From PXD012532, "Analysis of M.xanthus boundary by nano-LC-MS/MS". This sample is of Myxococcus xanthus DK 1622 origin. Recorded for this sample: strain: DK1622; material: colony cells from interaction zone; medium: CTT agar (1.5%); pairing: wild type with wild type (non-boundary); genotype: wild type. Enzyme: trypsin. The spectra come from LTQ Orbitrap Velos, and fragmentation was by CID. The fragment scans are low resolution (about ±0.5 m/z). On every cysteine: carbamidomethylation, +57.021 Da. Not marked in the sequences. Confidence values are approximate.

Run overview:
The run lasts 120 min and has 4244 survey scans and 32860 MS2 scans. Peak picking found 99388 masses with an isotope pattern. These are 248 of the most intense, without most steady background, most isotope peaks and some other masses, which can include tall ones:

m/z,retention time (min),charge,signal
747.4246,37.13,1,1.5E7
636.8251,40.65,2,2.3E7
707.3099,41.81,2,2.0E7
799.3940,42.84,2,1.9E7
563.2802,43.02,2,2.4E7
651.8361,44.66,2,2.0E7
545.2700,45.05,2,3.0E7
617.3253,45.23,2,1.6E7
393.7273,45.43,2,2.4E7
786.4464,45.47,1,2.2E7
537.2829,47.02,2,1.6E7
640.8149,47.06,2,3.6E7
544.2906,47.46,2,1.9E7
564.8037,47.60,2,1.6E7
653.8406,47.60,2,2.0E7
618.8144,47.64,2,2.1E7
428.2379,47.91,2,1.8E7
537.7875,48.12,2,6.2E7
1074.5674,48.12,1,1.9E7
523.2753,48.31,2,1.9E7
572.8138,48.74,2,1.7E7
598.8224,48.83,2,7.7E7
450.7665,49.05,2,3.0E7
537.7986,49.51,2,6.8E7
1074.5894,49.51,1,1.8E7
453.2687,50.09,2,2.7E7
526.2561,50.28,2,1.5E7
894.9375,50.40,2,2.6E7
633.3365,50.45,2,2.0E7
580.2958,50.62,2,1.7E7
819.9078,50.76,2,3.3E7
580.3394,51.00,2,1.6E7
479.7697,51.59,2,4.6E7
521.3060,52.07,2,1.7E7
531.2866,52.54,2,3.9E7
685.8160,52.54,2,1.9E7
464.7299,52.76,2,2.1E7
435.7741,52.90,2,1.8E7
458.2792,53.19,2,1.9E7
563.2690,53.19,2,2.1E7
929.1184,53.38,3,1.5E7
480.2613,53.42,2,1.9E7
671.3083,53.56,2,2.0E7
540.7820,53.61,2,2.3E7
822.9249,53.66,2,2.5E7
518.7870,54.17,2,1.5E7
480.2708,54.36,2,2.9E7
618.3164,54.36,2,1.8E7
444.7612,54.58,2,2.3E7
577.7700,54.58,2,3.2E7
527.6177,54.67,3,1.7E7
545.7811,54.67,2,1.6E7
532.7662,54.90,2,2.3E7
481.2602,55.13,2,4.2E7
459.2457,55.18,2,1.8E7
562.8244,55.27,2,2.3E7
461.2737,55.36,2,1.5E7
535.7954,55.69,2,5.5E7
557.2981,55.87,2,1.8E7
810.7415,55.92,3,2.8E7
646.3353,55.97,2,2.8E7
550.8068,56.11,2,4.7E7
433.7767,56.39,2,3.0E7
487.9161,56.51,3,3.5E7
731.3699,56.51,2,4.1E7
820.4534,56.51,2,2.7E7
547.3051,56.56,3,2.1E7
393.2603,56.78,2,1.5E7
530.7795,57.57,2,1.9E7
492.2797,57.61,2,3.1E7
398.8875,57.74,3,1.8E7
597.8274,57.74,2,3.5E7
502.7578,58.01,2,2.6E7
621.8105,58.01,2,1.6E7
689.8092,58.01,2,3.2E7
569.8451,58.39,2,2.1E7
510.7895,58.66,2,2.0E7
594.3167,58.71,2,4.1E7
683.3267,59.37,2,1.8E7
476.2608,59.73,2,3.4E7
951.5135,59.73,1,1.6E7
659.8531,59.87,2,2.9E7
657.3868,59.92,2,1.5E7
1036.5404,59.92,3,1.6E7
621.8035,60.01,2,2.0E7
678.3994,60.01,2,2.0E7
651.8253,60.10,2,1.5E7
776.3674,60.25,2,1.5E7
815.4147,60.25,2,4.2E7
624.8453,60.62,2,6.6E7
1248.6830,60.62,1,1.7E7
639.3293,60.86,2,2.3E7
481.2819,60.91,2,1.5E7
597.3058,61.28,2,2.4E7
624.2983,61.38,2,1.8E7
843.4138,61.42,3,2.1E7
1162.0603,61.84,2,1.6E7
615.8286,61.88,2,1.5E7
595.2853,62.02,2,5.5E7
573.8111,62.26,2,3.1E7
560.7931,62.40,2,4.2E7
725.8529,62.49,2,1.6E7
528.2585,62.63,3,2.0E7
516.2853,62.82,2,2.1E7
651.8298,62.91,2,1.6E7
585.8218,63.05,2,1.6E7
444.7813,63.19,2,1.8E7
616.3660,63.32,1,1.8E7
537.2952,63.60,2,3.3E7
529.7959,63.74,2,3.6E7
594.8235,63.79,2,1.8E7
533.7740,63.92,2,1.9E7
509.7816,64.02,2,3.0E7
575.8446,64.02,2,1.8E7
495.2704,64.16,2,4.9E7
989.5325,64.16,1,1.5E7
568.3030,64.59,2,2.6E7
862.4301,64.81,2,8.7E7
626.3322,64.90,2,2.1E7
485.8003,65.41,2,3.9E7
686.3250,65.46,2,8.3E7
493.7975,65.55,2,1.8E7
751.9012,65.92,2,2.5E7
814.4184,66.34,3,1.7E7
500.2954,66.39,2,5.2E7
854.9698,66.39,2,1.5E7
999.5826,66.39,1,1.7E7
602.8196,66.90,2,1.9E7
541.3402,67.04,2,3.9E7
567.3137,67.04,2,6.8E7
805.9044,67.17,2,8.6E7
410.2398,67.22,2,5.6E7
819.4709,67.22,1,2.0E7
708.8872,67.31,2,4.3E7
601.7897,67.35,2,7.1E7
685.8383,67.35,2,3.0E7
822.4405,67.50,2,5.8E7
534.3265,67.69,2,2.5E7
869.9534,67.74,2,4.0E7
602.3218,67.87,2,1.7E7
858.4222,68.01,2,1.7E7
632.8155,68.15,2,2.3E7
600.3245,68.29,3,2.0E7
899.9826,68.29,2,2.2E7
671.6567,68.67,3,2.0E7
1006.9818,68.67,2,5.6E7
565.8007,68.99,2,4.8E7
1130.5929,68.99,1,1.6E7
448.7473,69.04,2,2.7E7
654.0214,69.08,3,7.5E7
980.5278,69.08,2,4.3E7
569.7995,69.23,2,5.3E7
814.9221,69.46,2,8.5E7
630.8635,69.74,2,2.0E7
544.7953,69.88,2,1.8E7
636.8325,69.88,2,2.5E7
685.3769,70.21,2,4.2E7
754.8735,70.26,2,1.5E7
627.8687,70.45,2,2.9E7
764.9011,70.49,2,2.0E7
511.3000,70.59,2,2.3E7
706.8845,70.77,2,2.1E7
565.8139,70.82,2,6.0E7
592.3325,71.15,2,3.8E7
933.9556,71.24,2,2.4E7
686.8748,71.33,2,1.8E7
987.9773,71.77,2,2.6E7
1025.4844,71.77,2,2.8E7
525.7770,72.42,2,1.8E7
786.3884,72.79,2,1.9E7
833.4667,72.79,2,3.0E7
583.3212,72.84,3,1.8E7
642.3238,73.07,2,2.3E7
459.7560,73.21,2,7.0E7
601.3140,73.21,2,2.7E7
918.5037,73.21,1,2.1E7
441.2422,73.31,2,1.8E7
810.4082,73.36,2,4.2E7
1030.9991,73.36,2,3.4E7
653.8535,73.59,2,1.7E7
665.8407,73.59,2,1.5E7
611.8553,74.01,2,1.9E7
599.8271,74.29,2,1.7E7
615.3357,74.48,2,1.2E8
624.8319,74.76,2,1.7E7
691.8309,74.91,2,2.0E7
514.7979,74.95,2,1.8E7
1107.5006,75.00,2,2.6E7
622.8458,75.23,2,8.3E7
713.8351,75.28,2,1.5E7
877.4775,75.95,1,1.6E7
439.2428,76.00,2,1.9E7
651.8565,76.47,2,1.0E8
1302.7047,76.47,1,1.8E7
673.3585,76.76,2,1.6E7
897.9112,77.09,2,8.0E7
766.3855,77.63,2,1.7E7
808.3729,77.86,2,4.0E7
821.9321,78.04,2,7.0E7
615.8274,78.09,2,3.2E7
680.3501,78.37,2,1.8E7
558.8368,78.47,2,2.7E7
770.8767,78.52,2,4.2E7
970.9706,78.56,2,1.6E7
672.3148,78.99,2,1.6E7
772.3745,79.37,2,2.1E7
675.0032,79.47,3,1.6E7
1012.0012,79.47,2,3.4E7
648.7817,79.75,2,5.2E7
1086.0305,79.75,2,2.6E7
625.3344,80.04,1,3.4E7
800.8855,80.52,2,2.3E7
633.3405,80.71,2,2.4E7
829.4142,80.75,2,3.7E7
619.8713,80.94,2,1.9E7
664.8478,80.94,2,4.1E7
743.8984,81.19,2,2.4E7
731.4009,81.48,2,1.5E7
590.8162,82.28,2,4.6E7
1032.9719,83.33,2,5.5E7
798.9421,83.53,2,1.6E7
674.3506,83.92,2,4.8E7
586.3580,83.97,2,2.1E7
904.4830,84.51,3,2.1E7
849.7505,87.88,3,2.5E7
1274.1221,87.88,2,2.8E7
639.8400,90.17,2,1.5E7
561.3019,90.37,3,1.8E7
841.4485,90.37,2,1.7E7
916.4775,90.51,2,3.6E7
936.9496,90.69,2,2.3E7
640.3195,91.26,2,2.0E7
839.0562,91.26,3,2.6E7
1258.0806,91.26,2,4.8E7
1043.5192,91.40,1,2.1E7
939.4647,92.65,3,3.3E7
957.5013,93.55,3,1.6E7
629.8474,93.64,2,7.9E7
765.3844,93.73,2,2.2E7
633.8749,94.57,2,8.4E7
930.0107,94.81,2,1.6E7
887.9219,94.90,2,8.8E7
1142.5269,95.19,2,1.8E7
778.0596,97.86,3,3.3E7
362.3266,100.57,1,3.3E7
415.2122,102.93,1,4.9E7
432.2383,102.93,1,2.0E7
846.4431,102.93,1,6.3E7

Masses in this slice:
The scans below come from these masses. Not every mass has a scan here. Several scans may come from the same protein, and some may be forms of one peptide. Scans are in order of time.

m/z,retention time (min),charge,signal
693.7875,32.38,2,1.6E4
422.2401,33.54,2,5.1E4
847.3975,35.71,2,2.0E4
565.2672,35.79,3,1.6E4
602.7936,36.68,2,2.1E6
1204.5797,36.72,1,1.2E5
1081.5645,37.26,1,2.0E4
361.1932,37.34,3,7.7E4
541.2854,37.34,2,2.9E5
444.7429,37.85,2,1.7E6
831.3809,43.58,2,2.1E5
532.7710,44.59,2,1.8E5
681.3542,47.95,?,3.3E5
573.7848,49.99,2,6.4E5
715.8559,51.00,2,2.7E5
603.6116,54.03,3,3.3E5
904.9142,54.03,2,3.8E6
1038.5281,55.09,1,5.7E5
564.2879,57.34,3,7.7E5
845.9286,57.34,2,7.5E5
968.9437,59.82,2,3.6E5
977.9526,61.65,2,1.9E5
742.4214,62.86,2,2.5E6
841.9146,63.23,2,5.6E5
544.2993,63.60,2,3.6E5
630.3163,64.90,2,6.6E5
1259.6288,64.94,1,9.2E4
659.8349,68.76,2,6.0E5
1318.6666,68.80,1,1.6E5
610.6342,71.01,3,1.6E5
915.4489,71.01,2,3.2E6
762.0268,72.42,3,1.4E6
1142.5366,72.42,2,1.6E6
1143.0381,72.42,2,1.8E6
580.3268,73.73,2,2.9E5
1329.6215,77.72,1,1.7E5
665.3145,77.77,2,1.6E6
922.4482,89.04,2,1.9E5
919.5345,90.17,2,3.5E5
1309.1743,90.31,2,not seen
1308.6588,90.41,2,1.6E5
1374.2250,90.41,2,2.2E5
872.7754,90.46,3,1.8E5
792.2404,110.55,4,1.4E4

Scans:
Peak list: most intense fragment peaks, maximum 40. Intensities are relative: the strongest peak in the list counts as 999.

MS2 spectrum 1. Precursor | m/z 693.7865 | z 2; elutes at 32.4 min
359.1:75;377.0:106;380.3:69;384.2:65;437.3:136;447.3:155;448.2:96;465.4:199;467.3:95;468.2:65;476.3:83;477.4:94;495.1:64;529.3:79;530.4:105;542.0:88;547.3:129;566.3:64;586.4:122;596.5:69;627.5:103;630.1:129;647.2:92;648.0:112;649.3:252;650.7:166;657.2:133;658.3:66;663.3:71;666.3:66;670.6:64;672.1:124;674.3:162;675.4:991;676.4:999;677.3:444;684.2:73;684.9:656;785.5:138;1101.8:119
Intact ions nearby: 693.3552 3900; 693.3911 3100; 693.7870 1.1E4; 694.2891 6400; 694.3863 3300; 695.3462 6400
Explained peaks:
y3: 467.3
y4: 627.5
y6: 785.5
y11++: 586.4
y12++: 630.1
y10-H2O++: 542.0
b5-NH3: 384.2
precursor-H2O++: 684.9
Shortlist: {"QSAGGSNSACYER": "70%"}
Protein: Patatin-like phospholipase family protein (MXAN_1269, Q1DCU7), if the peptide is right

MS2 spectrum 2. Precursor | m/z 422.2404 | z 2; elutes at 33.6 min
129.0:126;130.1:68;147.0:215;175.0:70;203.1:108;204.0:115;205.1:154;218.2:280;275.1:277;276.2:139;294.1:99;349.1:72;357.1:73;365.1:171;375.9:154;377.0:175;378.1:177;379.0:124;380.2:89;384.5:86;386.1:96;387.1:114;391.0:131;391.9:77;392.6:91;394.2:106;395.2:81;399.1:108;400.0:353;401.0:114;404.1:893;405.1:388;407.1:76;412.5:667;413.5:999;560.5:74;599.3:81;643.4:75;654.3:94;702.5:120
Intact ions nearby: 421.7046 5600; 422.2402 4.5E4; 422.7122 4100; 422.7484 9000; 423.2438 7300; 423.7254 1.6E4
Explained peaks: none made
Shortlist: unidentified

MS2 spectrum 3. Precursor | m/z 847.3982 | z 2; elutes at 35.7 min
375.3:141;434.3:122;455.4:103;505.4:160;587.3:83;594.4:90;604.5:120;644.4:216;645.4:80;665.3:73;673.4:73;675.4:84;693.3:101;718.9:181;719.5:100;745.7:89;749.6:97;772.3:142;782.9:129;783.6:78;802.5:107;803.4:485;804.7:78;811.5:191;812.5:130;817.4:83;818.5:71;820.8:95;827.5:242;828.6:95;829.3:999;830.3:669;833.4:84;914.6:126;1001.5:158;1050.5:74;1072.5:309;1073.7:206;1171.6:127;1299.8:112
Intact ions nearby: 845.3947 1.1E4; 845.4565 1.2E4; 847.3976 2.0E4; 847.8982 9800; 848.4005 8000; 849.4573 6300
Explained peaks:
y3: 375.3
y5: 587.3
y6: 644.4
y7: 772.3
y10: 1001.5
y11: 1072.5
y12: 1171.6
y14: 1299.8
y15++: 718.9
y16++: 782.9
b7: 693.3
b11: 1050.5
b4-H2O: 434.3
b5-H2O: 505.4
b6-H2O: 604.5
b7-H2O: 675.4
b9-H2O: 833.4
a6: 594.4
a7: 665.3
y6 M+1: 645.4
y11 M+1: 1073.7
Shortlist: {"EQHGAVASAAQGPDAER": "99%"}
Protein: General secretion pathway protein L (MXAN_2504, Q1D9F0)

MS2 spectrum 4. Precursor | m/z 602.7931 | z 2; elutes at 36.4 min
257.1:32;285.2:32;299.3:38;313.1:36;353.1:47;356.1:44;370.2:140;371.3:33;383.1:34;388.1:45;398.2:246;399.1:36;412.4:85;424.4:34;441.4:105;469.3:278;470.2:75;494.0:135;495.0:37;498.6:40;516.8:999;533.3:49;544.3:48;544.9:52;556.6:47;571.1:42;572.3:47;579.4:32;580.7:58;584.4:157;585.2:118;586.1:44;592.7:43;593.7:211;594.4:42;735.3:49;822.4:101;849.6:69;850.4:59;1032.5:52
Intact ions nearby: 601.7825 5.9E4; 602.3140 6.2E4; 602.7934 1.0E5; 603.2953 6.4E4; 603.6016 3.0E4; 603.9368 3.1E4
Explained peaks:
y4: 533.3
y6: 735.3
y7: 822.4
y9: 1032.5
y9++: 516.8
b4: 383.1
b5: 470.2
precursor-H2O++: 593.7
Shortlist: {"ATPISTTENDR": "99%"}
Protein: Conserved domain protein (MXAN_5024, Q1D2E4)

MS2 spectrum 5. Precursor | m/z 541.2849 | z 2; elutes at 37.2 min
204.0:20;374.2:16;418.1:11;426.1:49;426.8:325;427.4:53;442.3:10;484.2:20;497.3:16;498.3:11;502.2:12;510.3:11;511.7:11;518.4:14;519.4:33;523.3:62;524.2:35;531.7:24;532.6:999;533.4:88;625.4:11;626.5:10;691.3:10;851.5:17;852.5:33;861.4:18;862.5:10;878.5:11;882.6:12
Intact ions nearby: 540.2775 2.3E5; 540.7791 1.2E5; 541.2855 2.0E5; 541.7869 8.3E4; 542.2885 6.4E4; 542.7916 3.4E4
Explained peaks:
precursor-H2O++: 532.6
Shortlist: {"QAEEHLAVGK": "90%"}
Protein: Tetratricopeptide repeat protein (MXAN_5319, Q1D1K3)

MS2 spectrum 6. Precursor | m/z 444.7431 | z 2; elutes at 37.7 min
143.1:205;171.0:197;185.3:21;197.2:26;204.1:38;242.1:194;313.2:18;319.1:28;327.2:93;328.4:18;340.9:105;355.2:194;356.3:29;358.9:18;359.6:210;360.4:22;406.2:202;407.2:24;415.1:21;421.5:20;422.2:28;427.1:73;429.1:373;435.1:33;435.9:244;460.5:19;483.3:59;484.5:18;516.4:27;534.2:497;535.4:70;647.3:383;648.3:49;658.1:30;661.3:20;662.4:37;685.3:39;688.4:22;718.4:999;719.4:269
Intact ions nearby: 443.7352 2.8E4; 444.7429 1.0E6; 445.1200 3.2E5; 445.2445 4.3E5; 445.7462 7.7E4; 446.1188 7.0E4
Explained peaks:
y2: 204.1
y3: 319.1
y4: 406.2
y5: 534.2
y6: 647.3
y7: 718.4
y7++: 359.6
b2: 171.0
b3: 242.1
b4: 355.2
b5: 483.3
b7: 685.3
a2: 143.1
a4: 327.2
precursor-H2O++: 435.9
b4 M+1: 356.3
y4 M+1: 407.2
y5 M+1: 535.4
y6 M+1: 648.3
y7 M+1: 719.4
Shortlist: {"GIAIQSDGK": "99%"}
Protein: Conserved domain protein (MXAN_5024, Q1D2E4)

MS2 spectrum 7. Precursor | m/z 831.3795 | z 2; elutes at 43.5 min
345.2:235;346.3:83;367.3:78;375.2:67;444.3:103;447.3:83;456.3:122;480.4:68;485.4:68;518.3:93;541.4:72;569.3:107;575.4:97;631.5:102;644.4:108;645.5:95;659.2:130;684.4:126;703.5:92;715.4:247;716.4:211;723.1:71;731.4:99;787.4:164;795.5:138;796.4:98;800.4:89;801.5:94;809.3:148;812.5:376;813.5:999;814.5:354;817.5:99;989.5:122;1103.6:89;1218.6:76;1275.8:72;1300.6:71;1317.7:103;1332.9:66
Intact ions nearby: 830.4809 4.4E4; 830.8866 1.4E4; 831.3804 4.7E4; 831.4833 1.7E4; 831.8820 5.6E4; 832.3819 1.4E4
Explained peaks:
y3: 345.2
y5: 575.4
y6: 703.5
y7: 817.5
y9: 989.5
y10: 1103.6
y14++: 731.4
b13: 1317.7
y7-NH3: 800.4
b6-H2O: 541.4
b13-NH3: 1300.6
y4 or b5: 444.3
Shortlist: {"VTEGGDNGDNQMVVAR": "99%"}
Protein: Conserved domain protein (MXAN_5024, Q1D2E4)

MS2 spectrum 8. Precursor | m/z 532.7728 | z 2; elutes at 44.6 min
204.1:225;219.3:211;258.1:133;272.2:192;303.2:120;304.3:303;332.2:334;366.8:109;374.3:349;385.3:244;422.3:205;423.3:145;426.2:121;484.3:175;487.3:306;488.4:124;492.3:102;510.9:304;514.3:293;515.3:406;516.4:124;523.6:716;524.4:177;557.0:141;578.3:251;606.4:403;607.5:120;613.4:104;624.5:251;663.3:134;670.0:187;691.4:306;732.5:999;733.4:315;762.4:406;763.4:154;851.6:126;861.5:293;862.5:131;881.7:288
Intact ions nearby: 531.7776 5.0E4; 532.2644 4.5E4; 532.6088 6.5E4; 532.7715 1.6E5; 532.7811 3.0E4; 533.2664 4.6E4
Explained peaks:
y2: 204.1
y3: 303.2
y4: 374.3
y5: 487.3
y6: 624.5
b5: 578.3
b6: 691.4
b7: 762.4
b8: 861.5
precursor-H2O++: 523.6
y5 M+1: 488.4
b7 M+1: 763.4
b8 M+1: 862.5
Shortlist: {"[Gln->pyro-Glu]-QAEEHLAVGK": "99%"}
Protein: Tetratricopeptide repeat protein (MXAN_5319, Q1D1K3)

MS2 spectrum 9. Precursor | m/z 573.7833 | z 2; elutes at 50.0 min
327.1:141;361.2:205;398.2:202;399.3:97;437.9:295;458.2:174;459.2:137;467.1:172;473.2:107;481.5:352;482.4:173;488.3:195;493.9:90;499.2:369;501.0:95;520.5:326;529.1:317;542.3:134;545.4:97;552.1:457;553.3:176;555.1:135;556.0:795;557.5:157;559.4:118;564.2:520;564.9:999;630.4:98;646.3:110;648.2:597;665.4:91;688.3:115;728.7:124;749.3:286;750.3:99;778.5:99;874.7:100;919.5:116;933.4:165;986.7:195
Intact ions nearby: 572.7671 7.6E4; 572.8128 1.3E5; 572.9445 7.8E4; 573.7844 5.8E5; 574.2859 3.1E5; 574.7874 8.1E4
Explained peaks:
y7: 648.2
y8: 749.3
y10: 919.5
b3: 327.1
b4: 398.2
b5: 499.2
a6: 542.3
precursor-H2O++: 564.9
y8 M+1: 750.3
Shortlist: {"INVATAGTEEAA": "50%", "LNVATAGTEEAA": "50%"}
Leucine and isoleucine cannot be told apart here.
Protein: Conserved domain protein (MXAN_5024, Q1D2E4)

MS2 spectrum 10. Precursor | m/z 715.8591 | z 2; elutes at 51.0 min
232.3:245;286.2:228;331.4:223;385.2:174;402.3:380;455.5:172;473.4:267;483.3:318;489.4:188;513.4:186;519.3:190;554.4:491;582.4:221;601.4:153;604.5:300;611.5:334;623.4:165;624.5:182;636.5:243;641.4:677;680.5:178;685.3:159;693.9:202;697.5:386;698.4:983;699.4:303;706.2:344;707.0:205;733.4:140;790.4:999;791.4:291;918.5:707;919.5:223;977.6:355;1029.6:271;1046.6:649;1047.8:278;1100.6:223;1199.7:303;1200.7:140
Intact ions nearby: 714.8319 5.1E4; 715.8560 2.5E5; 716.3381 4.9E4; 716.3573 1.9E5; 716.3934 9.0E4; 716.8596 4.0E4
Explained peaks:
y2: 232.3
y3: 331.4
y4: 402.3
y5: 473.4
y6: 604.5
y7: 733.4
y8: 790.4
y9: 918.5
y10: 1046.6
b3: 286.2
b4: 385.2
b5: 513.4
b6: 641.4
b7: 698.4
b10: 1029.6
b11: 1100.6
b12: 1199.7
b6-H2O: 623.4
b6-NH3: 624.5
b7-H2O: 680.5
b7 M+1: 699.4
y8 M+1: 791.4
y9 M+1: 919.5
y10 M+1: 1047.8
b12 M+1: 1200.7
Shortlist: {"VGEVQQGEMAAVGR": "99%"}
Protein: Patatin-like phospholipase family protein (MXAN_1269, Q1DCU7)

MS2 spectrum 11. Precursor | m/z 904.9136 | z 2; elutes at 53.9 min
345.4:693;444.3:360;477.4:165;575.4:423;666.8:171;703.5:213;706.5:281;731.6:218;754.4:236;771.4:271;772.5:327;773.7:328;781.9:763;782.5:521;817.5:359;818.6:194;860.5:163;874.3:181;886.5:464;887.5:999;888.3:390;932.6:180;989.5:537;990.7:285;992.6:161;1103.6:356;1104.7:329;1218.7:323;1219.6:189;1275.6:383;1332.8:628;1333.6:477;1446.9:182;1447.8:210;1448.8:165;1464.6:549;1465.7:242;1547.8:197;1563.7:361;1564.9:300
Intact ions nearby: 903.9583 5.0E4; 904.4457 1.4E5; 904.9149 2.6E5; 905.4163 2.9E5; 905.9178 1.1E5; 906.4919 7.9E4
Compared with scan 7, the neutral mass is about 147.07 Da heavier. Recurring here: scan 7's y3, y5, y6, y7, y9, y10 and y14++. Moved by the same mass: that scan's b13 to 1464.6 (b14 here).
Explained peaks:
y3: 345.4
y4: 444.3
y5: 575.4
y6: 703.5
y7: 817.5
y8: 932.6
y9: 989.5
y10: 1103.6
y11: 1218.7
y12: 1275.6
y13: 1332.8
y13++: 666.8
y14++: 731.6
y15++: 781.9
b4: 477.4
b7: 706.5
b14: 1464.6
b15: 1563.7
b9-NH3: 860.5
b14-NH3: 1447.8
y7 M+1: 818.6
y9 M+1: 990.7
y11 M+1: 1219.6
y13 M+1: 1333.6
b14-NH3 M+1: 1448.8
b14 M+1: 1465.7
Shortlist: {"FVTEGGDNGDNQMVVAR": "99%"}
Protein: Conserved domain protein (MXAN_5024, Q1D2E4)

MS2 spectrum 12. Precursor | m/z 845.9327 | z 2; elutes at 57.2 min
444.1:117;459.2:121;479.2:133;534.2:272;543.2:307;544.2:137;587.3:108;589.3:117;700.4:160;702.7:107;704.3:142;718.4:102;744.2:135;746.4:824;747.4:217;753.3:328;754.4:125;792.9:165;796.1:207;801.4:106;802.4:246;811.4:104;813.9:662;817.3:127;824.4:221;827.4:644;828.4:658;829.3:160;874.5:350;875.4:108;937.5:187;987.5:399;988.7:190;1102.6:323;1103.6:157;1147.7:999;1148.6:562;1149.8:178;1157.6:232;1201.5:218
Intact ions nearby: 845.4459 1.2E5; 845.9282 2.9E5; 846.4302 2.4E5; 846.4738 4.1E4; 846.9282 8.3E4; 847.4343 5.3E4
Explained peaks:
y4: 534.2
y6: 746.4
y7: 874.5
y8: 987.5
y9: 1102.6
y10: 1201.5
y13++: 753.3
b6: 589.3
b7: 704.3
b8: 817.3
b11: 1157.6
y6 M+1: 747.4
y7 M+1: 875.4
y8 M+1: 988.7
y9 M+1: 1103.6
Shortlist: {"VSTAMVDLKPDMQQK": "99%"}
Protein: Tetratricopeptide repeat protein (MXAN_5319, Q1D1K3)

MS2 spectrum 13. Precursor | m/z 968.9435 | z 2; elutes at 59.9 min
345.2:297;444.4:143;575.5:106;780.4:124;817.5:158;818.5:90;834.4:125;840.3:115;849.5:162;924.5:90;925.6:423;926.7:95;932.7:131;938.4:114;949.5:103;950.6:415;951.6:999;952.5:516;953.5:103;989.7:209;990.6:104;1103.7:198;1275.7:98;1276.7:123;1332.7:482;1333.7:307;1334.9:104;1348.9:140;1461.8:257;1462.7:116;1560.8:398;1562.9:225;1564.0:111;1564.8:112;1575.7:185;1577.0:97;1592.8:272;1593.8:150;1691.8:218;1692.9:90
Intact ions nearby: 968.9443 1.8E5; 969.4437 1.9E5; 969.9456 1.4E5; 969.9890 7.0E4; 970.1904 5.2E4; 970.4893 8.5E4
Relative to scan 11, this peptide measures about 128.06 Da heavier. The peaks in common include that scan's y4, y5, y7, y8, y9, y10, y12 and y13. Moved by the same mass: scan 11's b7 to 834.4 (b9 here), b14 to 1592.8 (b16 here), b15 to 1691.8 (b17 here).
Explained peaks:
y3: 345.2
y4: 444.4
y5: 575.5
y7: 817.5
y8: 932.7
y9: 989.7
y10: 1103.7
y12: 1275.7
y13: 1332.7
y14: 1461.8
y15: 1562.9
b9: 834.4
b16: 1592.8
b17: 1691.8
y18-H2O++: 924.5
b16-NH3: 1575.7
y7 M+1: 818.5
y9 M+1: 990.6
y13 M+1: 1333.7
y14 M+1: 1462.7
y15 M+1: 1564.0
b16 M+1: 1593.8
b17 M+1: 1692.9
Shortlist: {"AGFVTEGGDNGDNQMVVAR": "99%"}
Protein: Conserved domain protein (MXAN_5024, Q1D2E4)

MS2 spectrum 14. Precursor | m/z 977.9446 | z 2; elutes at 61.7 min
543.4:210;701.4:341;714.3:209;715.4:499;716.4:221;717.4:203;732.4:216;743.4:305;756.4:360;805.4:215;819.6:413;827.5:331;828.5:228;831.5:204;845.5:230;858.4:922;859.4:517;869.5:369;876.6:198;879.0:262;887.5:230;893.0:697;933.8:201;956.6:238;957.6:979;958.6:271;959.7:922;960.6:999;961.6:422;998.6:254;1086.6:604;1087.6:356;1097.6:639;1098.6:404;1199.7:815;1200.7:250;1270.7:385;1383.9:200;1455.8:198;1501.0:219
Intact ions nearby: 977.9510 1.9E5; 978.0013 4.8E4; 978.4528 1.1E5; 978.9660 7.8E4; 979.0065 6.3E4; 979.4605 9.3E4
Explained peaks:
y8: 743.4
y9: 858.4
y10: 957.6
y11: 1086.6
y12: 1199.7
y13: 1270.7
y18++: 893.0
b8: 756.4
b9: 869.5
b10: 998.6
b11: 1097.6
y19-H2O++: 933.8
y9 M+1: 859.4
y10 M+1: 958.6
y11 M+1: 1087.6
b11 M+1: 1098.6
y12 M+1: 1200.7
Shortlist: {"AVEAADQALEVDSDSAVAHG": "90%"}
Protein: Tetratricopeptide repeat protein (MXAN_5319, Q1D1K3)

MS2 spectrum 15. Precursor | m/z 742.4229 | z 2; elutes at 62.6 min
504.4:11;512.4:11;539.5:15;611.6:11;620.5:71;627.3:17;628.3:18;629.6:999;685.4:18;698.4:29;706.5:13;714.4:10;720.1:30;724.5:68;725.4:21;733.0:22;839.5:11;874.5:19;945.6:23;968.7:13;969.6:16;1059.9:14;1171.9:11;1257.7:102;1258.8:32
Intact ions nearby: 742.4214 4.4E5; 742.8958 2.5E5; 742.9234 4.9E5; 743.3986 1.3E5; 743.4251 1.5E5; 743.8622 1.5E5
Explained peaks:
y9: 945.6
y12: 1257.7
y12++: 629.6
y12-H2O++: 620.5
y12 M+1: 1258.8
Shortlist: {"IIPTNGSAEEVIIK": "70%"}
Protein: Conserved domain protein (MXAN_5024, Q1D2E4), if the peptide is right

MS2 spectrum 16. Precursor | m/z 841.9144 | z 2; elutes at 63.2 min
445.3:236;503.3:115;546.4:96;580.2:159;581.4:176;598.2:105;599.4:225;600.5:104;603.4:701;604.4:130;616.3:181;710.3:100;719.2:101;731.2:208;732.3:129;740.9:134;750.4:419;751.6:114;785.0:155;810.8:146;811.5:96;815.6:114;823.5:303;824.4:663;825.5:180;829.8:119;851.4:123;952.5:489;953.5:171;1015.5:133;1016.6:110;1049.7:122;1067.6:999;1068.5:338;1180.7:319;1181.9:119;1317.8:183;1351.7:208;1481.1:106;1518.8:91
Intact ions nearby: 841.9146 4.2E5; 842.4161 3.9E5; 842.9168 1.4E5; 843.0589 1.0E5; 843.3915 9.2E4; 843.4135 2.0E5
Explained peaks:
y5: 445.3
y6: 546.4
y7: 603.4
y8: 750.4
y9: 851.4
y10: 952.5
y11: 1067.6
y12: 1180.7
y14: 1351.7
y15++: 740.9
b5: 503.3
b6: 616.3
b7: 731.2
b6-H2O: 598.2
b6-NH3: 599.4
b6-NH3 M+1: 600.5
y7 M+1: 604.4
b7 M+1: 732.3
y8 M+1: 751.6
y10 M+1: 953.5
y11 M+1: 1068.5
Shortlist: {"TTEGNLDTTFGTGGIAK": "99%"}
Protein: Conserved domain protein (MXAN_5024, Q1D2E4)

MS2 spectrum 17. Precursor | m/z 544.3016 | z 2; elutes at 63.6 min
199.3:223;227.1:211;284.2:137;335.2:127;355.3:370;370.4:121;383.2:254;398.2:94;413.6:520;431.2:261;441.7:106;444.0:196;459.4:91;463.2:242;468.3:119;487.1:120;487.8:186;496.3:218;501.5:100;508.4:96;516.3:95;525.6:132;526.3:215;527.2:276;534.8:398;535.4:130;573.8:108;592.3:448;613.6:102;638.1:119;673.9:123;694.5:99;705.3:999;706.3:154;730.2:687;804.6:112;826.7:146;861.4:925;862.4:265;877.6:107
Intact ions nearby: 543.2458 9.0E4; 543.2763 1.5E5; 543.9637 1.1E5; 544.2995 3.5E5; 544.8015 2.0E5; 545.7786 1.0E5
Explained peaks:
y2: 335.2
y3: 463.2
y4: 592.3
y5: 705.3
y7: 861.4
y7++: 431.2
y8++: 487.8
b2: 227.1
b3: 284.2
b4: 383.2
b5: 496.3
a2: 199.3
a5: 468.3
precursor-H2O++: 535.4
y5 M+1: 706.3
y7 M+1: 862.4
Shortlist: {"LLGVLEQCR": "99%"}
Protein: Patatin-like phospholipase family protein (MXAN_1269, Q1DCU7)

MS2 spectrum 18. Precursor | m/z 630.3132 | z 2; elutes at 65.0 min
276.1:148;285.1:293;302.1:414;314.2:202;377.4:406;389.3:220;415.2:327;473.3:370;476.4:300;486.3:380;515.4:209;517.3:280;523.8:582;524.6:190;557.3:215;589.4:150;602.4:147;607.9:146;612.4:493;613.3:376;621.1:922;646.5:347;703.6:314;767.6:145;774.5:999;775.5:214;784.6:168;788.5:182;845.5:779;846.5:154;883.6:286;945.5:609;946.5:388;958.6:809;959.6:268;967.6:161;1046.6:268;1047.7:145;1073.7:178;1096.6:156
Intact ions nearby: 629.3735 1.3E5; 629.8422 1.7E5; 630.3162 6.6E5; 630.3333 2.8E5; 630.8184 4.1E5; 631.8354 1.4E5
Explained peaks:
y2: 276.1
y3: 389.3
y4: 517.3
y5: 646.5
y6: 774.5
y7: 845.5
y8: 958.6
y9: 1073.7
b2: 302.1
b3: 415.2
b4: 486.3
b2-NH3: 285.1
b8-NH3: 967.6
b9-NH3: 1096.6
precursor-H2O++: 621.1
y6 M+1: 775.5
y7 M+1: 846.5
y8 M+1: 959.6
Shortlist: {"WDLAQEQLEK": "99%"}
Protein: Tetratricopeptide repeat protein (MXAN_5319, Q1D1K3)

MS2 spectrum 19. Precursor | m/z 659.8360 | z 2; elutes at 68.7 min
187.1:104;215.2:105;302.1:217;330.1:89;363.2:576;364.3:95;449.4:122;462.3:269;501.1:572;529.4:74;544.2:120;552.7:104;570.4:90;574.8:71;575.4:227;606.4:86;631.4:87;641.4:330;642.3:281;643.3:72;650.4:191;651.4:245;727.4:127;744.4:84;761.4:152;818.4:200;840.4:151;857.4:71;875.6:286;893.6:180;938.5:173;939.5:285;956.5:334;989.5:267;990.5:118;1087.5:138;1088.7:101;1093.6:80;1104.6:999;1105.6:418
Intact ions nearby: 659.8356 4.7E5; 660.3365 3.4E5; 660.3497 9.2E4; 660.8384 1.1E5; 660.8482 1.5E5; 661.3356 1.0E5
Explained peaks:
y3: 363.2
y4: 462.3
y5: 575.4
y6: 761.4
y7: 818.4
y8: 875.6
y9: 989.5
y10: 1104.6
y10++: 552.7
b2: 215.2
b3: 330.1
b5: 501.1
b7: 744.4
b8: 857.4
b9: 956.5
y10-NH3: 1087.5
b7-NH3: 727.4
b8-NH3: 840.4
b9-H2O: 938.5
b9-NH3: 939.5
a2: 187.1
a3: 302.1
y3 M+1: 364.3
y9 M+1: 990.5
y10-NH3 M+1: 1088.7
y10 M+1: 1105.6
Shortlist: {"TLDNGGWLVSEK": "99%"}
Protein: YceI-like family protein (MXAN_4543, Q1D3R2)

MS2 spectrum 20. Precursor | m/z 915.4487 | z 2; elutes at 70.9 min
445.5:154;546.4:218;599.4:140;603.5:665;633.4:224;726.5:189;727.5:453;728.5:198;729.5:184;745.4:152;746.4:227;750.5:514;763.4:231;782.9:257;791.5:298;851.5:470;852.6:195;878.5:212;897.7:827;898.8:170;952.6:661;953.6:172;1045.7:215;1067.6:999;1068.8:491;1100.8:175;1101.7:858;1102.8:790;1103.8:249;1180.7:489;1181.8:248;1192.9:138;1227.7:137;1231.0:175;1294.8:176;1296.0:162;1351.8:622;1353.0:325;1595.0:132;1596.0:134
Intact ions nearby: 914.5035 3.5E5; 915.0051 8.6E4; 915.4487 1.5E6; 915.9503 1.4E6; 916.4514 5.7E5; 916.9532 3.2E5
Against scan 16, this peptide measures about 147.07 Da heavier. Recurring here: that scan's y6, y7, y8, y9, y10, y11, y12 and y14. Moved by the same mass: that scan's b6 to 763.4 (b7 here), b7 to 878.5 (b8 here).
Explained peaks:
y5: 445.5
y6: 546.4
y7: 603.5
y8: 750.5
y9: 851.5
y10: 952.6
y11: 1067.6
y12: 1180.7
y13: 1294.8
y14: 1351.8
y16++: 791.5
b7: 763.4
b8: 878.5
b11: 1227.7
b6-NH3: 633.4
b7-H2O: 745.4
b7-NH3: 746.4
y9 M+1: 852.6
y10 M+1: 953.6
y11 M+1: 1068.8
y12 M+1: 1181.8
y14 M+1: 1353.0
Shortlist: {"FTTEGNLDTTFGTGGIAK": "99%"}
Protein: Conserved domain protein (MXAN_5024, Q1D2E4)

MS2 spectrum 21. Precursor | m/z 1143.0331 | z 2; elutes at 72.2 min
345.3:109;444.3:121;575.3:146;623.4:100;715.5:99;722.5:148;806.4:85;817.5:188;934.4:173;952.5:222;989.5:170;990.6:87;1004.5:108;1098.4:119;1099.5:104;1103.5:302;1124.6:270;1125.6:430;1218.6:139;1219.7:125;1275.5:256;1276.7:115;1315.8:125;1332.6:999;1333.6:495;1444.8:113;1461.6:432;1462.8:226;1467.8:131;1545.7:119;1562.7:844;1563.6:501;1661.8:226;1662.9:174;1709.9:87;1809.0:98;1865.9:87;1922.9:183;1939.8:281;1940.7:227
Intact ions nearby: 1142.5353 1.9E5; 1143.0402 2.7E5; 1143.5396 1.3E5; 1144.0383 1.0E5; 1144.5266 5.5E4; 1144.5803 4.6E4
Explained peaks:
y3: 345.3
y4: 444.3
y5: 575.3
y7: 817.5
y9: 989.5
y10: 1103.5
y11: 1218.6
y12: 1275.5
y13: 1332.6
y14: 1461.6
y15: 1562.7
y16: 1661.8
y17: 1809.0
y18: 1865.9
y20++: 1004.5
b6: 623.4
b9: 952.5
b19: 1939.8
y15-NH3: 1545.7
b8-NH3: 806.4
b9-H2O: 934.4
b19-NH3: 1922.9
y14-H2O++ or b7: 722.5
y9 M+1: 990.6
y11 M+1: 1219.7
y13 M+1: 1333.6
y14 M+1: 1462.8
y15 M+1: 1563.6
y16 M+1: 1662.9
b19 M+1: 1940.7
Shortlist: {"IYAAGFVTEGGDNGDNQMVVAR at M+1": "99%"}
Protein: Conserved domain protein (MXAN_5024, Q1D2E4)

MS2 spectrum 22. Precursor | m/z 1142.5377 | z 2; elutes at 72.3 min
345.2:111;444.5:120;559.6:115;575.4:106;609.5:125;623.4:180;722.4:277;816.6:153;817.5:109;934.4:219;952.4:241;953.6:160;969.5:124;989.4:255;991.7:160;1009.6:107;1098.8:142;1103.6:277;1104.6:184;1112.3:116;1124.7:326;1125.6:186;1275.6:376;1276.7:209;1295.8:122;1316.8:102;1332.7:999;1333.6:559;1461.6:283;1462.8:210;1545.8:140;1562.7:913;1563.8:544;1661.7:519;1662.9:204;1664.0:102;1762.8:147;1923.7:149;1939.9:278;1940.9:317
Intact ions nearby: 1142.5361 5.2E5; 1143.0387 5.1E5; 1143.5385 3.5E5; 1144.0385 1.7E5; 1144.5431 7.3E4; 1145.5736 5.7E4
Against scan 13, this peptide measures about 347.19 Da heavier. The peaks in common include scan 13's y5, y7, y9, y10, y12, y13, y14 and y15. Moved by the same mass: that scan's b16 to 1939.9 (b19 here).
Explained peaks:
y3: 345.2
y4: 444.5
y5: 575.4
y7: 817.5
y9: 989.4
y10: 1103.6
y12: 1275.6
y13: 1332.7
y14: 1461.6
y15: 1562.7
y16: 1661.7
b6: 623.4
b7: 722.4
b9: 952.4
b10: 1009.6
b19: 1939.9
y15-NH3: 1545.8
b9-H2O: 934.4
b9 M+1: 953.6
y10 M+1: 1104.6
y12 M+1: 1276.7
y13 M+1: 1333.6
y15 M+1: 1563.8
y16 M+1: 1662.9
b19 M+1: 1940.9
Shortlist: {"IYAAGFVTEGGDNGDNQMVVAR": "99%"}
Protein: Conserved domain protein (MXAN_5024, Q1D2E4)

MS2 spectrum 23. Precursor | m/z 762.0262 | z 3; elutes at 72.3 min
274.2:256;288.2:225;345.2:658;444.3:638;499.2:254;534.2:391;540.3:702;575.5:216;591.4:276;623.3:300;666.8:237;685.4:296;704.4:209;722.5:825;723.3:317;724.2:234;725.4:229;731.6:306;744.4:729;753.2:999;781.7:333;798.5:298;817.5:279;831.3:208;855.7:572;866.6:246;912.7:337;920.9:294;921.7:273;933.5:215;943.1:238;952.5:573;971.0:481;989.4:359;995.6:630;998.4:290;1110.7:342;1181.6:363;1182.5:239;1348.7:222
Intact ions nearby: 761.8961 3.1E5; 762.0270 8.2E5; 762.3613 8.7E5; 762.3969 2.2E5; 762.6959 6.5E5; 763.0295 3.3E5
Same neutral mass as scan 22, in a different charge state and at about the same time. Shared peaks include scan 22's b6, b7, b9, y3, y4, y5, y7 and y9.
Explained peaks:
y3: 345.2
y4: 444.3
y5: 575.5
y5++: 288.2
y7: 817.5
y9: 989.4
y13++: 666.8
y14++: 731.6
y15++: 781.7
y16++: 831.3
y18++: 933.5
b6: 623.3
b7: 722.5
b9: 952.5
b11++: 534.2
b12: 1181.6
b12++: 591.4
b17++: 855.7
b18++: 920.9
y6-H2O: 685.4
b7-H2O: 704.4
b7 M+1: 723.3
b12 M+1: 1182.5
Shortlist: {"IYAAGFVTEGGDNGDNQMVVAR": "99%"}
Protein: Conserved domain protein (MXAN_5024, Q1D2E4)

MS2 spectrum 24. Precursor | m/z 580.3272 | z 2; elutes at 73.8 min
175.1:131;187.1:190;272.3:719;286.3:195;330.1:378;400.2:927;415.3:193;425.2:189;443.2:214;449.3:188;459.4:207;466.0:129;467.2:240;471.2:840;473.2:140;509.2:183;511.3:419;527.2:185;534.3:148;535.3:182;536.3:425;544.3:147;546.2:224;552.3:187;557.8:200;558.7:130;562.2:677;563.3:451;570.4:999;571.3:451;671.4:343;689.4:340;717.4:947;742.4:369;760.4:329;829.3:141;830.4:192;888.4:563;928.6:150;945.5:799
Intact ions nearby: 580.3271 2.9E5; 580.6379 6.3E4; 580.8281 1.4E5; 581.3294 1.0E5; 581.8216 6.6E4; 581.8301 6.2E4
Explained peaks:
y1: 175.1
y2: 272.3
y3: 400.2
y4: 471.2
y5: 570.4
y6: 717.4
y7: 830.4
y8: 945.5
y8++: 473.2
b3: 330.1
b4: 443.2
b6: 689.4
b7: 760.4
b8: 888.4
y5-H2O: 552.3
b4-H2O: 425.2
b6-H2O: 671.4
b7-H2O: 742.4
a2: 187.1
a4: 415.3
Shortlist: {"TIDLFVAQPR": "99%"}
Protein: Patatin-like phospholipase family protein (MXAN_1269, Q1DCU7)

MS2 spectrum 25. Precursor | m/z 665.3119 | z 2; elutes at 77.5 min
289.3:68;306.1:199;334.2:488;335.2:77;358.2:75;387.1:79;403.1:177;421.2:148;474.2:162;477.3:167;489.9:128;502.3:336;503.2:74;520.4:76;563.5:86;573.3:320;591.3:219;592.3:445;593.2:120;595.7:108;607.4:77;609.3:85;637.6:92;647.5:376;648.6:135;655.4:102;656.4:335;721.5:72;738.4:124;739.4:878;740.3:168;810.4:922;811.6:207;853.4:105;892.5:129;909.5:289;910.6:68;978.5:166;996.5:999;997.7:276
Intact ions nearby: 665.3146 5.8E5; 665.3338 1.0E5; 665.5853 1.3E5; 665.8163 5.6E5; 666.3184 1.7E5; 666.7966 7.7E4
Explained peaks:
y2: 289.3
y4: 477.3
y5: 592.3
y6: 739.4
y7: 810.4
y8: 909.5
y9: 996.5
b2: 334.2
b3: 421.2
b4: 520.4
b5: 591.3
b6: 738.4
b7: 853.4
y8-NH3: 892.5
y9-H2O: 978.5
y9-H2O++: 489.9
b4-H2O: 502.3
b5-H2O: 573.3
a2: 306.1
precursor-H2O++: 656.4
b4-H2O M+1: 503.2
y5 M+1: 593.2
y6 M+1: 740.3
y7 M+1: 811.6
y8 M+1: 910.6
y9 M+1: 997.7
Shortlist: {"FWSVAFDSTNR": "99%"}
Protein: Conserved domain protein (MXAN_5024, Q1D2E4)

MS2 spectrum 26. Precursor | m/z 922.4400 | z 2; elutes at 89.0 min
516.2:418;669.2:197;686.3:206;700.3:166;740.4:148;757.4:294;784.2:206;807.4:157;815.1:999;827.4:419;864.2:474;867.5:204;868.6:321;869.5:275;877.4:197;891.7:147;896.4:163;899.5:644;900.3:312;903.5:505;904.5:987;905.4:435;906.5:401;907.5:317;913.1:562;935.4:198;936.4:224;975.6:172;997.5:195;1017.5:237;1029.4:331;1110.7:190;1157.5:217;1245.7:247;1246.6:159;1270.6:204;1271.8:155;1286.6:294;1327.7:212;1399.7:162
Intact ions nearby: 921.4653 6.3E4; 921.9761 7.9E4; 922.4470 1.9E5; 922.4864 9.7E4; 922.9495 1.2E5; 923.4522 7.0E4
Explained peaks:
y7: 827.4
y9: 1029.4
y10: 1157.5
y11: 1286.6
y12: 1399.7
y12++: 700.3
b9: 1017.5
y8-H2O: 896.4
b6-H2O: 669.2
precursor-H2O++: 913.1
Shortlist: {"SLLMLEQDSPNFELAH": "70%"}
Protein: Tetratricopeptide repeat protein (MXAN_5319, Q1D1K3), if the peptide is right

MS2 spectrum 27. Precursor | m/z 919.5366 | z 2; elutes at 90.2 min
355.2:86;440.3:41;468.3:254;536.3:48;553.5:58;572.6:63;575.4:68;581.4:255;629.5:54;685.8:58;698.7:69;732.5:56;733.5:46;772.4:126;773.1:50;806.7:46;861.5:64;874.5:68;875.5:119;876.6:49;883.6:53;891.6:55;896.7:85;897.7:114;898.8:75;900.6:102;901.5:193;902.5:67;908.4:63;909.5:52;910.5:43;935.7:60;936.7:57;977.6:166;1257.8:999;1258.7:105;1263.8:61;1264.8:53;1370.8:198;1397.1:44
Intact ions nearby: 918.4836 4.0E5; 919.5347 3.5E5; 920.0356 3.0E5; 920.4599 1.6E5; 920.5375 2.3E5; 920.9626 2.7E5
Explained peaks:
y12: 1257.8
y12++: 629.5
y13: 1370.8
y13++: 685.8
b4: 355.2
b5: 468.3
b6: 581.4
b9-H2O: 875.5
a5: 440.3
a6: 553.5
y12 M+1: 1258.7
Shortlist: {"GILAIIPTNGSAEEVIIK": "60%"}
Protein: Conserved domain protein (MXAN_5024, Q1D2E4), if the peptide is right

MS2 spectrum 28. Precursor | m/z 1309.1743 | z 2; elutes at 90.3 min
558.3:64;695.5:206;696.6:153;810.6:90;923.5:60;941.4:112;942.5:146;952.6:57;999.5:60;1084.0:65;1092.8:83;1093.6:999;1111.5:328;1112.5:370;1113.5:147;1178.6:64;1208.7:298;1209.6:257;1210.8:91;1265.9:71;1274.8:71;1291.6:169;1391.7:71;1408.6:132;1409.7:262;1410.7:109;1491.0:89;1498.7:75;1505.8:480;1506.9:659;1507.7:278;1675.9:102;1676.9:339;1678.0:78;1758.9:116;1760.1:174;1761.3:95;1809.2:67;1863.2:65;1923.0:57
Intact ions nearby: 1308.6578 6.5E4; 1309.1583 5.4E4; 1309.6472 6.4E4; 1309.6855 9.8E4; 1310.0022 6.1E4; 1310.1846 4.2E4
Explained peaks:
y7: 695.5
y11: 1111.5
y12: 1208.7
y15: 1505.8
y17: 1675.9
b8: 942.5
b9: 999.5
b10: 1112.5
b11: 1209.6
b13: 1409.7
b14: 1506.9
b18: 1923.0
y21-H2O++: 1084.0
b10 M+1: 1113.5
b11 M+1: 1210.8
b13 M+1: 1410.7
b14 M+1: 1507.7
Shortlist: {"TAMEPPQ[Deamidated]WGLPSLPTTVDPAAPSPR": "85%"}
Protein: Patatin-like phospholipase family protein (MXAN_1269, Q1DCU7)

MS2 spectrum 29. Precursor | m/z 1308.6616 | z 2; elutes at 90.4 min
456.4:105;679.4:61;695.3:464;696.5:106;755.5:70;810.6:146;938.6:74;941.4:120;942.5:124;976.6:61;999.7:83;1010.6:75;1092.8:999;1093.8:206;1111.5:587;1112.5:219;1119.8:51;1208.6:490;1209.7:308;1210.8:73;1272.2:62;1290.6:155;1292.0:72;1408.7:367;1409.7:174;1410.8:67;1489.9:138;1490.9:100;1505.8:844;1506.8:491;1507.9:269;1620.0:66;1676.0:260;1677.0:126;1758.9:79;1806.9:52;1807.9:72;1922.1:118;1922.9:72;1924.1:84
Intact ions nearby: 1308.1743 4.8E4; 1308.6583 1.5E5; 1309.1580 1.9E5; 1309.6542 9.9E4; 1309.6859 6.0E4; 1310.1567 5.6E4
Compared with scan 28, this peptide measures about 1.03 Da lighter. Recurring here: that scan's y7, y15 and y17.
Explained peaks:
y4: 456.4
y7: 695.3
y8: 810.6
y10: 1010.6
y14: 1408.7
y15: 1505.8
y17: 1676.0
y21++: 1092.8
b7: 755.5
b8: 941.4
b17: 1806.9
b18: 1922.1
y11 or b10: 1111.5
y12 or b11: 1208.6
y7 M+1: 696.5
y14 M+1: 1409.7
y15 M+1: 1506.8
y17 M+1: 1677.0
b17 M+1: 1807.9
b18 M+1: 1922.9
Shortlist: {"TAMEPPQWGLPSLPTTVDPAAPSPR": "90%"}
Protein: Patatin-like phospholipase family protein (MXAN_1269, Q1DCU7)

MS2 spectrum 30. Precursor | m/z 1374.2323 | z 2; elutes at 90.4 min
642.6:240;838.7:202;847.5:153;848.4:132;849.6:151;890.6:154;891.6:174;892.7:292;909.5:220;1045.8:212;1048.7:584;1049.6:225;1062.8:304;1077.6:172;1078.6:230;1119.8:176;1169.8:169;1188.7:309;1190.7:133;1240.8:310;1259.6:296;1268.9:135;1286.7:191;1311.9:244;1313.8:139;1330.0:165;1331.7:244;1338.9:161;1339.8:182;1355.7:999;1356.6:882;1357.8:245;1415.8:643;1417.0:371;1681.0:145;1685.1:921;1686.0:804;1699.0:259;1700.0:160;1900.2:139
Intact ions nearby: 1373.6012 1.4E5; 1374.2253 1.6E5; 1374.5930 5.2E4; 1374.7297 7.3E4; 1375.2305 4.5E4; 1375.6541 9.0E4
Explained peaks:
y5: 642.6
y7: 838.7
y9: 1048.7
y10: 1119.8
y11: 1190.7
y13: 1415.8
y16: 1685.1
y18: 1900.2
b8: 847.5
b10: 1062.8
b13: 1331.7
b17: 1699.0
b10-NH3: 1045.8
b13-H2O: 1313.8
b17-H2O: 1681.0
a12: 1188.7
y9 M+1: 1049.6
y13 M+1: 1417.0
y16 M+1: 1686.0
b17 M+1: 1700.0
Shortlist: {"TGYILDALNTPGDPQAAPLPVPIQER at M+1": "90%"}
Protein: Patatin-like phospholipase family protein (MXAN_1269, Q1DCU7)

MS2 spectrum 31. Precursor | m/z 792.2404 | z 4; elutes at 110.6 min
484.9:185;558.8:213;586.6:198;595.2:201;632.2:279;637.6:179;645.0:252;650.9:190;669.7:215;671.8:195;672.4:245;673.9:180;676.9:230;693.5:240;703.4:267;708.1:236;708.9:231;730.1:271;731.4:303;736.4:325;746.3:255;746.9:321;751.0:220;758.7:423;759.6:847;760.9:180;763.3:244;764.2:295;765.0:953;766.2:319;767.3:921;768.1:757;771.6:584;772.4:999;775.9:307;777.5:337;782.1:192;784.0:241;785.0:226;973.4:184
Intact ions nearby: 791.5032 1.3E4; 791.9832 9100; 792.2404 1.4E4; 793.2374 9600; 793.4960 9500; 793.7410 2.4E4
Explained peaks: none made
Shortlist: not identified

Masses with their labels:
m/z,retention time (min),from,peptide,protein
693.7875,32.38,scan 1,QSAGGSNSACYER (uncertain),"Patatin-like phospholipase family protein (Q1DCU7), if the peptide is right"
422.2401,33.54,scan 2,unknown,-
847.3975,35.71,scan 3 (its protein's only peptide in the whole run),EQHGAVASAAQGPDAER,General secretion pathway protein L (Q1D9F0) (rests on one peptide)
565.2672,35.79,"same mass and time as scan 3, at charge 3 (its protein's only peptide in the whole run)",EQHGAVASAAQGPDAER,General secretion pathway protein L (Q1D9F0) (rests on one peptide)
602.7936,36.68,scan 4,ATPISTTENDR,Conserved domain protein (Q1D2E4)
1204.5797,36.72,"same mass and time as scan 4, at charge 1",ATPISTTENDR,Conserved domain protein (Q1D2E4)
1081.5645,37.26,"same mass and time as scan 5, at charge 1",QAEEHLAVGK,Tetratricopeptide repeat protein (Q1D1K3)
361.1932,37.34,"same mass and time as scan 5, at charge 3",QAEEHLAVGK,Tetratricopeptide repeat protein (Q1D1K3)
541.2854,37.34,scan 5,QAEEHLAVGK,Tetratricopeptide repeat protein (Q1D1K3)
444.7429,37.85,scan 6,GIAIQSDGK,Conserved domain protein (Q1D2E4)
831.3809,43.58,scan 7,VTEGGDNGDNQMVVAR,Conserved domain protein (Q1D2E4)
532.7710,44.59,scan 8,[Gln->pyro-Glu]-QAEEHLAVGK,Tetratricopeptide repeat protein (Q1D1K3)
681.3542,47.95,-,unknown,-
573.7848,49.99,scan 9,INVATAGTEEAA (I or L uncertain),Conserved domain protein (Q1D2E4)
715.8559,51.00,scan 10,VGEVQQGEMAAVGR,Patatin-like phospholipase family protein (Q1DCU7)
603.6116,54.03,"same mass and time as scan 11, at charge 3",FVTEGGDNGDNQMVVAR,Conserved domain protein (Q1D2E4)
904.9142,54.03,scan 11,FVTEGGDNGDNQMVVAR,Conserved domain protein (Q1D2E4)
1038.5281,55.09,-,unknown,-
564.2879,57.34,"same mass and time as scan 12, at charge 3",VSTAMVDLKPDMQQK,Tetratricopeptide repeat protein (Q1D1K3)
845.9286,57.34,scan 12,VSTAMVDLKPDMQQK,Tetratricopeptide repeat protein (Q1D1K3)
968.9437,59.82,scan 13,AGFVTEGGDNGDNQMVVAR,Conserved domain protein (Q1D2E4)
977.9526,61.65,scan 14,AVEAADQALEVDSDSAVAHG,Tetratricopeptide repeat protein (Q1D1K3)
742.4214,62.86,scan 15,IIPTNGSAEEVIIK (uncertain),"Conserved domain protein (Q1D2E4), if the peptide is right"
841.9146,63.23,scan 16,TTEGNLDTTFGTGGIAK,Conserved domain protein (Q1D2E4)
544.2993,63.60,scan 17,LLGVLEQCR,Patatin-like phospholipase family protein (Q1DCU7)
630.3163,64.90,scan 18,WDLAQEQLEK,Tetratricopeptide repeat protein (Q1D1K3)
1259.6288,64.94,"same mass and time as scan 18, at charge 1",WDLAQEQLEK,Tetratricopeptide repeat protein (Q1D1K3)
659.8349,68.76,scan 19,TLDNGGWLVSEK,YceI-like family protein (Q1D3R2)
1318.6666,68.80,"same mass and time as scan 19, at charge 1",TLDNGGWLVSEK,YceI-like family protein (Q1D3R2)
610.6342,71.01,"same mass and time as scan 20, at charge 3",FTTEGNLDTTFGTGGIAK,Conserved domain protein (Q1D2E4)
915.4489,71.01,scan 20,FTTEGNLDTTFGTGGIAK,Conserved domain protein (Q1D2E4)
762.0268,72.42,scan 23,IYAAGFVTEGGDNGDNQMVVAR,Conserved domain protein (Q1D2E4)
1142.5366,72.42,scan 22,IYAAGFVTEGGDNGDNQMVVAR,Conserved domain protein (Q1D2E4)
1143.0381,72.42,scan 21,IYAAGFVTEGGDNGDNQMVVAR at M+1,Conserved domain protein (Q1D2E4)
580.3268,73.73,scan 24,TIDLFVAQPR,Patatin-like phospholipase family protein (Q1DCU7)
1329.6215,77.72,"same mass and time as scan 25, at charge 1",FWSVAFDSTNR,Conserved domain protein (Q1D2E4)
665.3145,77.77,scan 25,FWSVAFDSTNR,Conserved domain protein (Q1D2E4)
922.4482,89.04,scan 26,SLLMLEQDSPNFELAH (uncertain),"Tetratricopeptide repeat protein (Q1D1K3), if the peptide is right"
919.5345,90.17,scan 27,GILAIIPTNGSAEEVIIK (uncertain),"Conserved domain protein (Q1D2E4), if the peptide is right"
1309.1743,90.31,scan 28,TAMEPPQ[Deamidated]WGLPSLPTTVDPAAPSPR,Patatin-like phospholipase family protein (Q1DCU7)
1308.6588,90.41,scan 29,TAMEPPQWGLPSLPTTVDPAAPSPR,Patatin-like phospholipase family protein (Q1DCU7)
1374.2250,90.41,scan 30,TGYILDALNTPGDPQAAPLPVPIQER at M+1,Patatin-like phospholipase family protein (Q1DCU7)
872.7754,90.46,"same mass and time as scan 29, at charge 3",TAMEPPQWGLPSLPTTVDPAAPSPR,Patatin-like phospholipase family protein (Q1DCU7)
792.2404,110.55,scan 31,unknown,-

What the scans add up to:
- Scans 4, 6, 7, 9, 11, 13, 16, 20, 21, 22, 23 and 25: 10 peptides of Conserved domain protein (MXAN_5024, Q1D2E4). These scans cover residues 400-473 and 475-483 of its 493 residues. Scans 15 and 27 may belong here too.
- Scans 5, 8, 12, 14 and 18: 4 peptides of Tetratricopeptide repeat protein (MXAN_5319, Q1D1K3). These scans cover residues 355-374, 396-405, 572-586 and 739-748 of its 841 residues. Scan 26 may belong here too.
- Scans 10, 17, 24, 28, 29 and 30: 5 peptides of Patatin-like phospholipase family protein (MXAN_1269, Q1DCU7). These scans cover residues 25-50, 108-132, 216-224 and 439-462 of its 612 residues. Scan 1 may belong here too.